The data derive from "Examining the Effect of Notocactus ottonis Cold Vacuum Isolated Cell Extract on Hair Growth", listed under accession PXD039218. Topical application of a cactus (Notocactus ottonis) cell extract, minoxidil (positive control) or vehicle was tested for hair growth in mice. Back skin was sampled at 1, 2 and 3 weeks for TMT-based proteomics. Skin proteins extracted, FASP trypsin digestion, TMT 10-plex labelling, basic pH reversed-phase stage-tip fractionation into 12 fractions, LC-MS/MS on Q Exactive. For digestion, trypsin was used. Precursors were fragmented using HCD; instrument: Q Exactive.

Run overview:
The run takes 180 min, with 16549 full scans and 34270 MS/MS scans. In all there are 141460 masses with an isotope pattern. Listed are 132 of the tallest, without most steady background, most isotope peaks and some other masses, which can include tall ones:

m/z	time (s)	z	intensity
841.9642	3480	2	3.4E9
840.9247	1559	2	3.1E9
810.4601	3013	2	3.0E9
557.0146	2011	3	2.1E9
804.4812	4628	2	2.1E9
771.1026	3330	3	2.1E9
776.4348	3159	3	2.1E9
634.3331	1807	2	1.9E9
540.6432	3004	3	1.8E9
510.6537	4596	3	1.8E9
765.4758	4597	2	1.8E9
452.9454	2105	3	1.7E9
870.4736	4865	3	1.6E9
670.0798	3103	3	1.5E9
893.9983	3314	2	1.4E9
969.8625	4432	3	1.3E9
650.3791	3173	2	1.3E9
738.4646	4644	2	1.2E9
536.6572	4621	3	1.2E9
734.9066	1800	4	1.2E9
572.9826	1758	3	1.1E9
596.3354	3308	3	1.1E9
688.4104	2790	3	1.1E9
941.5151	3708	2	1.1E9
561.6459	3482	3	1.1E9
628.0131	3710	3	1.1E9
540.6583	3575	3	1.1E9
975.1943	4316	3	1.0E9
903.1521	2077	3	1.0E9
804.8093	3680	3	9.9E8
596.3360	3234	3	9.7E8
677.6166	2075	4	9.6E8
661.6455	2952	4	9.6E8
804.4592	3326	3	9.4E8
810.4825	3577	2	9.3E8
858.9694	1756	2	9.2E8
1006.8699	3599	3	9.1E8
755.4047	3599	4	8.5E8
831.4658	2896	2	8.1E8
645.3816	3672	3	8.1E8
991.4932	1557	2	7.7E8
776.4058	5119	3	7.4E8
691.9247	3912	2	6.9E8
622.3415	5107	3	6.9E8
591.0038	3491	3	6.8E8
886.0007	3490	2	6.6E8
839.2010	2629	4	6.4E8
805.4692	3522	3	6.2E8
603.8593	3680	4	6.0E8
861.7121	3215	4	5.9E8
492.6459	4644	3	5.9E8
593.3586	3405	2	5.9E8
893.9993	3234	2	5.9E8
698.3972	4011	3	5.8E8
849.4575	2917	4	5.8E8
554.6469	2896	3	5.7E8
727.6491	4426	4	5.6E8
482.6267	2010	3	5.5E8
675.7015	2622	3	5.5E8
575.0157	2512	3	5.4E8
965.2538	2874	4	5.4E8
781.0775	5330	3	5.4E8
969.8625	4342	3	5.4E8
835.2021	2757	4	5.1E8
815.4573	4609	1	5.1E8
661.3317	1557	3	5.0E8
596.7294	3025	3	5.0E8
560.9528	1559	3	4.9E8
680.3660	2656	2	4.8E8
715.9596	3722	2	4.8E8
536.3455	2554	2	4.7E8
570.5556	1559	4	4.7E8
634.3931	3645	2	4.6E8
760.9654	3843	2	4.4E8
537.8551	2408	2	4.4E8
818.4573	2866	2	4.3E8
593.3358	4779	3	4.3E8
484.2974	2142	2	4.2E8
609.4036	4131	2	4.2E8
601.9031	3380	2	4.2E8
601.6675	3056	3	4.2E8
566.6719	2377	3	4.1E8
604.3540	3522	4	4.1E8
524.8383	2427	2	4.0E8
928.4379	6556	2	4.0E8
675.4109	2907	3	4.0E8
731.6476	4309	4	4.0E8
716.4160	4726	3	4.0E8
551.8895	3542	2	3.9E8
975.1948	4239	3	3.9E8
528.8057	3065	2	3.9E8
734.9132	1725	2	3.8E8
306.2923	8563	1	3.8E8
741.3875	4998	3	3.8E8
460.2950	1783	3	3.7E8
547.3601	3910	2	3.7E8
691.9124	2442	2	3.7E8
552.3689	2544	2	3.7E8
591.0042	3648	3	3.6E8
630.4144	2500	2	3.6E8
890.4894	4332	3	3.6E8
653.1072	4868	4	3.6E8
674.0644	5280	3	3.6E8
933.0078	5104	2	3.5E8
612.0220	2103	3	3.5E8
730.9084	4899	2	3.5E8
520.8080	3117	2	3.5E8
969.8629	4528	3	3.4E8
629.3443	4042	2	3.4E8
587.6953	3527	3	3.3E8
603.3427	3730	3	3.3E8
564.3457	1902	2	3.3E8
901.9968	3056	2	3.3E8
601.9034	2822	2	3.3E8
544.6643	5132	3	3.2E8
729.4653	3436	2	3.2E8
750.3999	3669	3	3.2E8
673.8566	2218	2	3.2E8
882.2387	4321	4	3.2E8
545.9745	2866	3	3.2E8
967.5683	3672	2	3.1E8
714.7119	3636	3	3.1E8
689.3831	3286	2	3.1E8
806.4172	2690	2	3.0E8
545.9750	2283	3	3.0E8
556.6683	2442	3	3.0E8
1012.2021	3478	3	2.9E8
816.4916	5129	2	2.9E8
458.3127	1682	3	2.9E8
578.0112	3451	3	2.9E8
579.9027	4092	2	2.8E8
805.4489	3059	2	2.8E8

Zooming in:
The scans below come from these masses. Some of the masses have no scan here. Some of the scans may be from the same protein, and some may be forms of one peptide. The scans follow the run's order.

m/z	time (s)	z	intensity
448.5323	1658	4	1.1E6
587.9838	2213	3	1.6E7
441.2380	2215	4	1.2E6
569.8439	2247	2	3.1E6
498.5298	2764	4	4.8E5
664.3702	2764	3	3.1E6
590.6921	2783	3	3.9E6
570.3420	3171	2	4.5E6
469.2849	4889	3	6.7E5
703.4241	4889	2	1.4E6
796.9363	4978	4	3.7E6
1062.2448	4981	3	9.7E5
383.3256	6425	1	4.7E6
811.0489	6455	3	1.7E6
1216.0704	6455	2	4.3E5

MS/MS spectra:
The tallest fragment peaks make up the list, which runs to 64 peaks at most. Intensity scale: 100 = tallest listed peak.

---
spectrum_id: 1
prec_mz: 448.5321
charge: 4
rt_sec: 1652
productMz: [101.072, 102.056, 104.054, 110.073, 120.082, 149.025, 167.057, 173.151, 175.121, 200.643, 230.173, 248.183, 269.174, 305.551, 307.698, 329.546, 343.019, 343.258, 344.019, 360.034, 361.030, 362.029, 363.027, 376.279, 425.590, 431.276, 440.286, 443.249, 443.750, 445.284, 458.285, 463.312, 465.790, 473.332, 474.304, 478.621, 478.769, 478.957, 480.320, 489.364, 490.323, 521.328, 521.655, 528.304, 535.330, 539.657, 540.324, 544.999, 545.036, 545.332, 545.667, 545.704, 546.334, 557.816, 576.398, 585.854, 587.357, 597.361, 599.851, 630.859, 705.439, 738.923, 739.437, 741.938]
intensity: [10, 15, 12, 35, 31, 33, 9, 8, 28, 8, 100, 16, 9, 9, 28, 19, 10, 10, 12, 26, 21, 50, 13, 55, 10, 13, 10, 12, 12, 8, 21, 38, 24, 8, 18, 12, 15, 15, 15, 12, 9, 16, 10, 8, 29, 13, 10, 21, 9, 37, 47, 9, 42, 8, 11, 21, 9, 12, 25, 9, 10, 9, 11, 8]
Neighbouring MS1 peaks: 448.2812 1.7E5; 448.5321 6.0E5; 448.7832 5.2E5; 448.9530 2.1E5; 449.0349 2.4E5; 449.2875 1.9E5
Candidates:
- [+229.1629]-LDK[+229.1629]DREISK[+229.1629] (prob. 0.95)
Ion assignments:
* 102.056 = E immonium
* 230.173 = cleaved tag
* 343.258 = b1
* 376.279 = y1
* 431.276 = y5²⁺
* 445.284 = y7³⁺
* 458.285 = b2
* 463.312 = y2
* 465.790 = b4²⁺
* 535.330 = b5-NH3²⁺
* 576.398 = y3
* 599.851 = b6-NH3²⁺
* 705.439 = y4

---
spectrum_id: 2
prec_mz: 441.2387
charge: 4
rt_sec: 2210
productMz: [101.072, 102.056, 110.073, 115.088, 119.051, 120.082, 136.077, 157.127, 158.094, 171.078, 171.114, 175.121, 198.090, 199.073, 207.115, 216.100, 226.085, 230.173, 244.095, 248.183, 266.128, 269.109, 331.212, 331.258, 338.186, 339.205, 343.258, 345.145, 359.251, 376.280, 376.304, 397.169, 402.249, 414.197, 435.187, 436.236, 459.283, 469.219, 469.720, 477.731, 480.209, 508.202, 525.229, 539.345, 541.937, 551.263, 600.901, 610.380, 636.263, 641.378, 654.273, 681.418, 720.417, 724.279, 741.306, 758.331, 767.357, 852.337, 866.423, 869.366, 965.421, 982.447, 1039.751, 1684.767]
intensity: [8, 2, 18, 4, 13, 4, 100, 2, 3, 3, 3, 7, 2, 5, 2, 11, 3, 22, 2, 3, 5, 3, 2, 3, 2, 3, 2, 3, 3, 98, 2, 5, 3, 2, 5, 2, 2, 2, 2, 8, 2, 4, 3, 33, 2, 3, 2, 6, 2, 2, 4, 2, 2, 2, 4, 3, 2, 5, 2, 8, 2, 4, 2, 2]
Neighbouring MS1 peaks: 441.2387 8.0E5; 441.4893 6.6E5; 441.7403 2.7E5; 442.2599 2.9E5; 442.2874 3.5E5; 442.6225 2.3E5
Candidates:
- TNEQMHQLVAAYK[+229.1629] (prob. 0.99)
Ion assignments:
* 101.072 = Q immonium
* 102.056 = E immonium
* 110.073 = H immonium
* 136.077 = Y immonium
* 171.114 = VA internal
* 198.090 = b2-H2O
* 199.073 = b2-NH3
* 216.100 = b2
* 226.085 = NE-H2O internal
* 230.173 = cleaved tag
* 244.095 = NE internal
* 266.128 = HQ internal
* 269.109 = MH internal
* 345.145 = b3
* 359.251 = y1-NH3
* 376.280 = y1
* 397.169 = QMH internal
* 435.187 = b7²⁺
* 525.229 = QMHQ internal
* 539.345 = y2
* 610.380 = y3
* 681.418 = y4
* 724.279 = b6-NH3
* 741.306 = b6
* 852.337 = b7-NH3
* 869.366 = b7
* 965.421 = b8-NH3
* 982.447 = b8

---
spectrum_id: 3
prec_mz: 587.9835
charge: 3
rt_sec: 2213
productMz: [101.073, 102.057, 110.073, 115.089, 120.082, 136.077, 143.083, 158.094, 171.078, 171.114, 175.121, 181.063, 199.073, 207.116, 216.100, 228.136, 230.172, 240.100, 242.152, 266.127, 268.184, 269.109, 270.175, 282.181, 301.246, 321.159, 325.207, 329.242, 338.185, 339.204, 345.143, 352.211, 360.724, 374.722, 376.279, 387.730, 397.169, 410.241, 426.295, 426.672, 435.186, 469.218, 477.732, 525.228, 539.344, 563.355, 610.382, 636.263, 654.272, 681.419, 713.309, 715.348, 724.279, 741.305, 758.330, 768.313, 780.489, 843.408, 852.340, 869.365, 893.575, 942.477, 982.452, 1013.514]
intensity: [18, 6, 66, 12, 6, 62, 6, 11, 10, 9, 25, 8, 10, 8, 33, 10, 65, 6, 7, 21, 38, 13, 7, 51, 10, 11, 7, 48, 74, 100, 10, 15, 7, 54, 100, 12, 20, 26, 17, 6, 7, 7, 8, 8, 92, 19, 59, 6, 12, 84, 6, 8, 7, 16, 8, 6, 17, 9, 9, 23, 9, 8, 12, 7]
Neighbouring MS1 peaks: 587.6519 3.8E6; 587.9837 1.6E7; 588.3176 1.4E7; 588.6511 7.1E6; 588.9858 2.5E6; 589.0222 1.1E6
The same neutral mass as scan 2, at another charge and at about the same time. Recurring here: scan 2's b6, b7, b7²⁺, b8, y1, y2, y3 and y4.
Candidates:
- TNEQMHQLVAAYK[+229.1629] (prob. 0.99)
Ion assignments:
* 101.073 = Q immonium
* 102.057 = E immonium
* 110.073 = H immonium
* 115.089 = AA-CO internal
* 136.077 = Y immonium
* 143.083 = AA internal
* 171.114 = VA internal
* 199.073 = b2-NH3
* 216.100 = b2
* 230.172 = cleaved tag
* 242.152 = QL internal
* 266.127 = HQ internal
* 269.109 = MH internal
* 270.175 = y2²⁺
* 345.143 = b3
* 376.279 = y1
* 397.169 = QMH internal
* 426.672 = b7-NH3²⁺
* 435.186 = b7²⁺
* 525.228 = QMHQ internal
* 539.344 = y2
* 610.382 = y3
* 681.419 = y4
* 713.309 = a6
* 724.279 = b6-NH3
* 741.305 = b6
* 780.489 = y5
* 852.340 = b7-NH3
* 869.365 = b7
* 893.575 = y6
* 982.452 = b8

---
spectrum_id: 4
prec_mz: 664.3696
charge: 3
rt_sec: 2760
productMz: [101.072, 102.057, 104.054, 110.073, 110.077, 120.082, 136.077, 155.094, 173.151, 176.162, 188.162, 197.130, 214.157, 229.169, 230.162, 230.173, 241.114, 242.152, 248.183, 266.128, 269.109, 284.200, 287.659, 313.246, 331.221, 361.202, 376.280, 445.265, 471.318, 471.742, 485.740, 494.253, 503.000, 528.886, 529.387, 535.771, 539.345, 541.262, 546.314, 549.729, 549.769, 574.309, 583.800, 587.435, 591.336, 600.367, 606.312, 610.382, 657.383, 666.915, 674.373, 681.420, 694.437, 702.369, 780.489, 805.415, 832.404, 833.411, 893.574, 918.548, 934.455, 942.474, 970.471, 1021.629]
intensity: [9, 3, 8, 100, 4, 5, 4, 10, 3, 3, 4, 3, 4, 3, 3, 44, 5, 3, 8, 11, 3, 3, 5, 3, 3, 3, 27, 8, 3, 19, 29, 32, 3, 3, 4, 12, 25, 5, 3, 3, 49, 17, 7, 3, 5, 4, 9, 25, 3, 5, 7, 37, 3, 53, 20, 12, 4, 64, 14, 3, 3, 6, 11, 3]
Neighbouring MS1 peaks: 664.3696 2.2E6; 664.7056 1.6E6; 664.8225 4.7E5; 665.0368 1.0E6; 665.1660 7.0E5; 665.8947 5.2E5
Relative to scan 3, this peptide measures about 229.16 Da heavier. Shared peaks include scan 3's y1, y2, y3, y4, y5 and y6. Shifted by that mass, divided by the ion's charge: that scan's b2 to 445.265, b3 to 574.309, b6 to 970.471, b7²⁺ to 549.769.
Candidates:
- [+229.1629]-TNEQMHQLVAAYK[+229.1629] (prob. 0.99)
Ion assignments:
* 101.072 = Q immonium
* 102.057 = E immonium
* 104.054 = M immonium
* 110.073 = H immonium
* 136.077 = Y immonium
* 214.157 = QL-CO internal
* 230.173 = cleaved tag
* 241.114 = MH-CO internal
* 242.152 = QL internal
* 266.128 = HQ internal
* 269.109 = MH internal
* 284.200 = LVA internal
* 331.221 = b1
* 376.280 = y1
* 445.265 = b2
* 485.740 = b6²⁺
* 539.345 = y2
* 546.314 = a3
* 549.769 = b7²⁺
* 574.309 = b3
* 606.312 = b8²⁺
* 610.382 = y3
* 674.373 = a4
* 681.420 = y4
* 702.369 = b4
* 780.489 = y5
* 805.415 = a5
* 833.411 = b5
* 893.574 = y6
* 942.474 = a6
* 970.471 = b6
* 1021.629 = y7

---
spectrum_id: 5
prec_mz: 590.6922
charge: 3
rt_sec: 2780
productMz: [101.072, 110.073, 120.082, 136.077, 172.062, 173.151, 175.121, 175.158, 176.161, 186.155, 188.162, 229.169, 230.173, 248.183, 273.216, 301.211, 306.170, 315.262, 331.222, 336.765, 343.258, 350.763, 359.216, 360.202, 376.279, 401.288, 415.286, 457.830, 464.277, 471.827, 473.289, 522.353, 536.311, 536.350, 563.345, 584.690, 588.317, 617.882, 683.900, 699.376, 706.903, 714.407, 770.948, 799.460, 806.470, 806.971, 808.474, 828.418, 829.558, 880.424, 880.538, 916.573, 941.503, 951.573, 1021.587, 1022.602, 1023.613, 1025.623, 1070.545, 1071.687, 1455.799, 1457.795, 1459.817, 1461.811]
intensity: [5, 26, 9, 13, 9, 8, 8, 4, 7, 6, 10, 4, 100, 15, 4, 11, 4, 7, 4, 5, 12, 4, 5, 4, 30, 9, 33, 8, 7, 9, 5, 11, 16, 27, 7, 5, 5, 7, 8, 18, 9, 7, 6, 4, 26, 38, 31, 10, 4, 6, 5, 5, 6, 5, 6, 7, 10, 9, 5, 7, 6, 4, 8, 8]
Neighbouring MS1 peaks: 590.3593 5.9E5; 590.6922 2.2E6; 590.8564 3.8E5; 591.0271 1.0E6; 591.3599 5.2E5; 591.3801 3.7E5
Candidates:
- [+229.1629]-LK[+229.1629]ELEYC[+57.0215]K[+229.1629] (prob. 0.99)
Ion assignments:
* 136.077 = Y immonium
* 230.173 = cleaved tag
* 315.262 = a1
* 343.258 = b1
* 350.763 = b2²⁺
* 376.279 = y1
* 415.286 = b3²⁺
* 471.827 = b4²⁺
* 536.311 = y2
* 536.350 = b5²⁺
* 584.690 = precursor-H2O³⁺
* 617.882 = b6²⁺
* 699.376 = y3
* 714.407 = y7²⁺
* 828.418 = y4
* 829.558 = b3
* 941.503 = y5
* 1070.545 = y6
* 1071.687 = b5

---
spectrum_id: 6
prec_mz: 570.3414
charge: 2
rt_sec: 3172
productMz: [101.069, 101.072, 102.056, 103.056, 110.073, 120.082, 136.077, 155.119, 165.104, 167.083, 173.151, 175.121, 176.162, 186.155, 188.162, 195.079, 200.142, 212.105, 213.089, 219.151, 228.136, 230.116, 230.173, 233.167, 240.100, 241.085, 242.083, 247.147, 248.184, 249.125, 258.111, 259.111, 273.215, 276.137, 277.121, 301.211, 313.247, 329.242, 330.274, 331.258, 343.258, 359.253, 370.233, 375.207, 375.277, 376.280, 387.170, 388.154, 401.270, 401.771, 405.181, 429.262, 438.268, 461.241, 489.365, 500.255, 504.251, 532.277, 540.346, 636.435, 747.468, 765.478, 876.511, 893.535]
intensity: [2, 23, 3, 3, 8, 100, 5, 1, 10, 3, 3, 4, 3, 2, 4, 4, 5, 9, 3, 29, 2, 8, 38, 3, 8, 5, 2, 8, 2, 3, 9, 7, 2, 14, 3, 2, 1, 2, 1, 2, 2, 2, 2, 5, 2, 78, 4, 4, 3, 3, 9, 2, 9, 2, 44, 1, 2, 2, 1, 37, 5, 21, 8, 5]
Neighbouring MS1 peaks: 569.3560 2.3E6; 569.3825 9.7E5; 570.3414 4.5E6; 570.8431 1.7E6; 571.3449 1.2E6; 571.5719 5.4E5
Candidates:
- VFQEFIK[+229.1629] (prob. 0.98)
Ion assignments:
* 101.072 = Q immonium
* 102.056 = E immonium
* 120.082 = F immonium
* 219.151 = a2
* 230.116 = QE-CO internal
* 230.173 = cleaved tag
* 240.100 = QE-H2O internal
* 247.147 = b2
* 249.125 = EF-CO internal
* 258.111 = QE internal
* 259.111 = EF-H2O internal
* 276.137 = FQ internal
* 277.121 = EF internal
* 359.253 = y1-NH3
* 375.207 = b3
* 376.280 = y1
* 387.170 = FQE-H2O internal
* 405.181 = FQE internal
* 438.268 = y5-H2O²⁺
* 489.365 = y2
* 504.251 = b4
* 636.435 = y3
* 747.468 = y4-H2O
* 765.478 = y4
* 876.511 = y5-NH3
* 893.535 = y5

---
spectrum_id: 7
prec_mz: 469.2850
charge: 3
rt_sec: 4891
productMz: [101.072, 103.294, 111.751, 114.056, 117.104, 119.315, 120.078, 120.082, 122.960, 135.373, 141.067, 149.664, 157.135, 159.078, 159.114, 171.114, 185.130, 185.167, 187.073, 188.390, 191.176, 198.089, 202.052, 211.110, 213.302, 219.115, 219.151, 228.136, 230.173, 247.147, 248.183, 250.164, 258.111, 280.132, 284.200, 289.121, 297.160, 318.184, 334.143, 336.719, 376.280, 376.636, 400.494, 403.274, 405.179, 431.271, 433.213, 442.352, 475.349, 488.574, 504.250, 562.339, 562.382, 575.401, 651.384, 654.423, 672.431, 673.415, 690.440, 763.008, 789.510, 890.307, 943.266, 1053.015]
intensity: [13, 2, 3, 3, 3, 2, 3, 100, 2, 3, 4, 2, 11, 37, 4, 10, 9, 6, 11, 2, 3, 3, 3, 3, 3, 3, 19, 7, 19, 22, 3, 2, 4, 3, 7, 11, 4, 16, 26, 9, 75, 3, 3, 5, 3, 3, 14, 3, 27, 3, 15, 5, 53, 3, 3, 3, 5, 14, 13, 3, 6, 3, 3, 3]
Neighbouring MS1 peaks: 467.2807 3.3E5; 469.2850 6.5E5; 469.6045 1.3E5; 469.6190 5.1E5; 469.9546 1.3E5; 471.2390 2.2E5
Candidates:
- DAFVAIVQSVK[+229.1629] (prob. 0.99)
Ion assignments:
* 101.072 = Q immonium
* 120.082 = F immonium
* 157.135 = AI-CO internal
* 159.078 = a2
* 171.114 = VA internal
* 185.130 = AI internal
* 187.073 = b2
* 219.115 = AF internal
* 219.151 = FV-CO internal
* 228.136 = VQ internal
* 230.173 = cleaved tag
* 247.147 = FV internal
* 284.200 = VAI internal
* 318.184 = AFV internal
* 334.143 = b3
* 336.719 = y4-H2O²⁺
* 376.280 = y1
* 431.271 = FVAI internal
* 433.213 = b4
* 475.349 = y2
* 504.250 = b5
* 562.382 = y3
* 672.431 = y4-H2O
* 673.415 = y4-NH3
* 690.440 = y4
* 789.510 = y5

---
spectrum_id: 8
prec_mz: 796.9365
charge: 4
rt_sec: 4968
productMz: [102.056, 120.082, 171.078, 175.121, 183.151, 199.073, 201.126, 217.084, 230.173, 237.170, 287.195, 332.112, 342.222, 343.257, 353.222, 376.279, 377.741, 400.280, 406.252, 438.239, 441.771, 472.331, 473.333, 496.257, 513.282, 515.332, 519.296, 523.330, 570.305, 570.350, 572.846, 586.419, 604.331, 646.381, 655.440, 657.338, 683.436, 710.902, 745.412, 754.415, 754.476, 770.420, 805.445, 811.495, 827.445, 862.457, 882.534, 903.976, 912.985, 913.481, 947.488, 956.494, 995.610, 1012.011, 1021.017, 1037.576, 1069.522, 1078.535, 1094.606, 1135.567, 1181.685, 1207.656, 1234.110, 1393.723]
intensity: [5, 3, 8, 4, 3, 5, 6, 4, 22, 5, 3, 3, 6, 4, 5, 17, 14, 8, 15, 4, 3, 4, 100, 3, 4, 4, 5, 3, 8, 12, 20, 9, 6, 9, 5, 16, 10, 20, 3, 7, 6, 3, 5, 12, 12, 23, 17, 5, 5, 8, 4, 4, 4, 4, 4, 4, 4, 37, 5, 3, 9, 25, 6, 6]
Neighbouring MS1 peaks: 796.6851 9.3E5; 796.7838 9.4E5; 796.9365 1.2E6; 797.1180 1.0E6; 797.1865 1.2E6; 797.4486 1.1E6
Candidates:
- [+229.1629]-IGGSK[+229.1629]QDFESTDTSEDIESLIPK[+229.1629] with an M+1 precursor (prob. 0.99)
Ion assignments:
* 102.056 = E immonium
* 120.082 = F immonium
* 199.073 = ES-H2O internal
* 201.126 = SL internal
* 217.084 = ES internal
* 230.173 = cleaved tag
* 237.170 = y2²⁺
* 332.112 = SED internal
* 343.257 = b1
* 376.279 = y1
* 400.280 = b2
* 473.333 = y2
* 515.332 = b6²⁺
* 572.846 = b7²⁺
* 586.419 = y3
* 646.381 = b8²⁺
* 710.902 = b9²⁺
* 745.412 = b10-H2O²⁺
* 754.415 = b10²⁺
* 862.457 = b12²⁺
* 903.976 = b13-H2O²⁺
* 912.985 = b13²⁺
* 913.481 = b13²⁺ 13C
* 947.488 = b14-H2O²⁺
* 956.494 = b14²⁺
* 1012.011 = b15-H2O²⁺
* 1021.017 = b15²⁺
* 1069.522 = b16-H2O²⁺
* 1078.535 = b16²⁺
* 1234.110 = b19-H2O²⁺

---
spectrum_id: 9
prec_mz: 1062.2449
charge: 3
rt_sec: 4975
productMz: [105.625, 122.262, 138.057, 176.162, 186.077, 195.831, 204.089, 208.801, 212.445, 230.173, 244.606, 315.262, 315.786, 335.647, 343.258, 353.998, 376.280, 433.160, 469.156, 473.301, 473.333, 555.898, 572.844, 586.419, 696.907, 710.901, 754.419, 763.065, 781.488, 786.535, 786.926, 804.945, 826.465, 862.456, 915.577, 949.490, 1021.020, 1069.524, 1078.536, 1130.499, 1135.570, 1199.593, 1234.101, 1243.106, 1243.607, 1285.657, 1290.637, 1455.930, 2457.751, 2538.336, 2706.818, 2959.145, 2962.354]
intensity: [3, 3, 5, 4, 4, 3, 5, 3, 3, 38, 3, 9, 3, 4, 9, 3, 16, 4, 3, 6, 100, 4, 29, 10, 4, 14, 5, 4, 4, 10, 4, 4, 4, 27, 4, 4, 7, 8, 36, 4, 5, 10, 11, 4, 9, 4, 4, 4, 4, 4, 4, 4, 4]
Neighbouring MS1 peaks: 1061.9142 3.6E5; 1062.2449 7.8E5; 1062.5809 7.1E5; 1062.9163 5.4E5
Candidates:
- [+229.1629]-IGGSK[+229.1629]QDFESTDTSEDIESLIPK[+229.1629] with an M+1 precursor (prob. 0.99)
Ion assignments:
* 230.173 = cleaved tag
* 315.262 = a1
* 343.258 = b1
* 376.280 = y1
* 433.160 = ESTD internal
* 473.333 = y2
* 572.844 = b7²⁺
* 586.419 = y3
* 710.901 = b9²⁺
* 754.419 = b10²⁺
* 786.535 = y5
* 804.945 = b11²⁺
* 862.456 = b12²⁺
* 915.577 = y6
* 1021.020 = b15²⁺
* 1069.524 = b16-H2O²⁺
* 1078.536 = b16²⁺
* 1199.593 = b18²⁺
* 1234.101 = b19-H2O²⁺
* 1243.106 = b19²⁺
* 1243.607 = b19²⁺ 13C

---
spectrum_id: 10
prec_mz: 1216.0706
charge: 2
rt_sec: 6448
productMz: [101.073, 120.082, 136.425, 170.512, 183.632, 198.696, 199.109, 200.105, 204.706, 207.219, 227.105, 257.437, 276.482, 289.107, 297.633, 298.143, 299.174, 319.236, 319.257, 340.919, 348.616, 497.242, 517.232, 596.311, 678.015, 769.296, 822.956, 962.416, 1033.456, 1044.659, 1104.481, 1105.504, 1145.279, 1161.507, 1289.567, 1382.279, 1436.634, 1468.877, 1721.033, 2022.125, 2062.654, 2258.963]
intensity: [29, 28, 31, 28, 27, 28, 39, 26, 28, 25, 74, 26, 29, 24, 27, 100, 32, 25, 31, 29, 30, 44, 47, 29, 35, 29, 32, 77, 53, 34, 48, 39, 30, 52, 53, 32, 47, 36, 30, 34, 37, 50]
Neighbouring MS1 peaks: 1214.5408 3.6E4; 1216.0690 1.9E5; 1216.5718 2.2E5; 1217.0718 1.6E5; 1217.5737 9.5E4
Candidates:
- [+229.1629]-LC[+57.0215]GGDDDAAGQFFPEAAQVAY (prob. 0.80)
Ion assignments:
* 101.073 = Q immonium
* 120.082 = F immonium
* 200.105 = AAG internal
* 298.143 = PEA internal
* 299.174 = AQV internal
* 962.416 = b7
* 1033.456 = b8
* 1104.481 = b9
* 1161.507 = b10
* 1289.567 = b11
* 1436.634 = b12

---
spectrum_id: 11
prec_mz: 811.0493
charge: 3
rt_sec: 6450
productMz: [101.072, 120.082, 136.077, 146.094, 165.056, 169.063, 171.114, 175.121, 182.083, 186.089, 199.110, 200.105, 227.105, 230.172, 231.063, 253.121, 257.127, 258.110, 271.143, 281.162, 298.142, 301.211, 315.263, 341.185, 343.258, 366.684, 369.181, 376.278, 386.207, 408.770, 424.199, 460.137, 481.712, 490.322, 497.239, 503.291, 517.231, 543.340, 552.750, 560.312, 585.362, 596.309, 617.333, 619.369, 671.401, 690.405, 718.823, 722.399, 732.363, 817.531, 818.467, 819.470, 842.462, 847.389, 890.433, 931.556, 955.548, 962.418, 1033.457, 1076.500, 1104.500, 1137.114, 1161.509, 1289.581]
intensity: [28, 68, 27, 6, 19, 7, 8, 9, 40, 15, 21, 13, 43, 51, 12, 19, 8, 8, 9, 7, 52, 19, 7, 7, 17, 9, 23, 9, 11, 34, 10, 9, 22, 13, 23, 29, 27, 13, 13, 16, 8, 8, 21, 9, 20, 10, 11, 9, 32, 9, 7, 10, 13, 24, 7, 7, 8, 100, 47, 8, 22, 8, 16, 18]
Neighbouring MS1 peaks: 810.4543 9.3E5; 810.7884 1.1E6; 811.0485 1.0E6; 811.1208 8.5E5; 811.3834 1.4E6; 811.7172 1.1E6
Candidates:
- [+229.1629]-LC[+57.0215]GGDDDAAGQFFPEAAQVAY (prob. 0.99)
Ion assignments:
* 101.072 = Q immonium
* 120.082 = F immonium
* 136.077 = Y immonium
* 171.114 = VA internal
* 182.083 = y1
* 186.089 = GQ internal
* 199.110 = PE-CO internal
* 200.105 = AQ internal
* 227.105 = PE internal
* 230.172 = cleaved tag
* 231.063 = DD internal
* 253.121 = y2
* 257.127 = AGQ internal
* 258.110 = DAA internal
* 271.143 = AAQ internal
* 298.142 = PEA internal
* 315.263 = a1
* 343.258 = b1
* 369.181 = PEAA internal
* 497.239 = PEAAQ internal
* 503.291 = b2
* 560.312 = b3
* 596.309 = PEAAQV internal
* 617.333 = b4
* 732.363 = b5
* 847.389 = b6
* 962.418 = b7
* 1033.457 = b8
* 1076.500 = a9
* 1104.500 = b9
* 1161.509 = b10
* 1289.581 = b11

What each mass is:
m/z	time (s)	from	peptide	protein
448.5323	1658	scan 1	[+229.1629]-LDK[+229.1629]DREISK[+229.1629]	Pof1b
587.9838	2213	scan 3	TNEQMHQLVAAYK[+229.1629]	Anxa6
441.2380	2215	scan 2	TNEQMHQLVAAYK[+229.1629]	Anxa6
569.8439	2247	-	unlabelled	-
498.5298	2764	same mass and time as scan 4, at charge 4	[+229.1629]-TNEQMHQLVAAYK[+229.1629]	Anxa6
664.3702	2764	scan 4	[+229.1629]-TNEQMHQLVAAYK[+229.1629]	Anxa6
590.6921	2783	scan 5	[+229.1629]-LK[+229.1629]ELEYC[+57.0215]K[+229.1629]	Pof1b
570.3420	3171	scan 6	VFQEFIK[+229.1629]	Anxa6
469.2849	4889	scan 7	DAFVAIVQSVK[+229.1629]	Anxa6
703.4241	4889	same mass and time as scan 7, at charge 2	DAFVAIVQSVK[+229.1629]	Anxa6
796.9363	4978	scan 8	[+229.1629]-IGGSK[+229.1629]QDFESTDTSEDIESLIPK[+229.1629] with an M+1 precursor	Pof1b
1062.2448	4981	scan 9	[+229.1629]-IGGSK[+229.1629]QDFESTDTSEDIESLIPK[+229.1629] with an M+1 precursor	Pof1b
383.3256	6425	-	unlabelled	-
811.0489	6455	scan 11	[+229.1629]-LC[+57.0215]GGDDDAAGQFFPEAAQVAY	Anxa6
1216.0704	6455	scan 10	[+229.1629]-LC[+57.0215]GGDDDAAGQFFPEAAQVAY (uncertain)	Anxa6, if the peptide is right

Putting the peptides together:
- Scans 1, 5, 8 and 9: 3 peptides of Protein POF1B (Pof1b, Q8K4L4, Mus musculus). These scans cover residues 280-302, 417-424 and 467-475 of its 587 residues.
- Scans 2, 3, 4, 6, 7 and 11: 4 peptides of Annexin A6 (Anxa6, P14824, Mus musculus). These scans cover residues 123-135, 320-340, 562-568 and 588-598 of its 673 residues. Scan 10 may belong here too.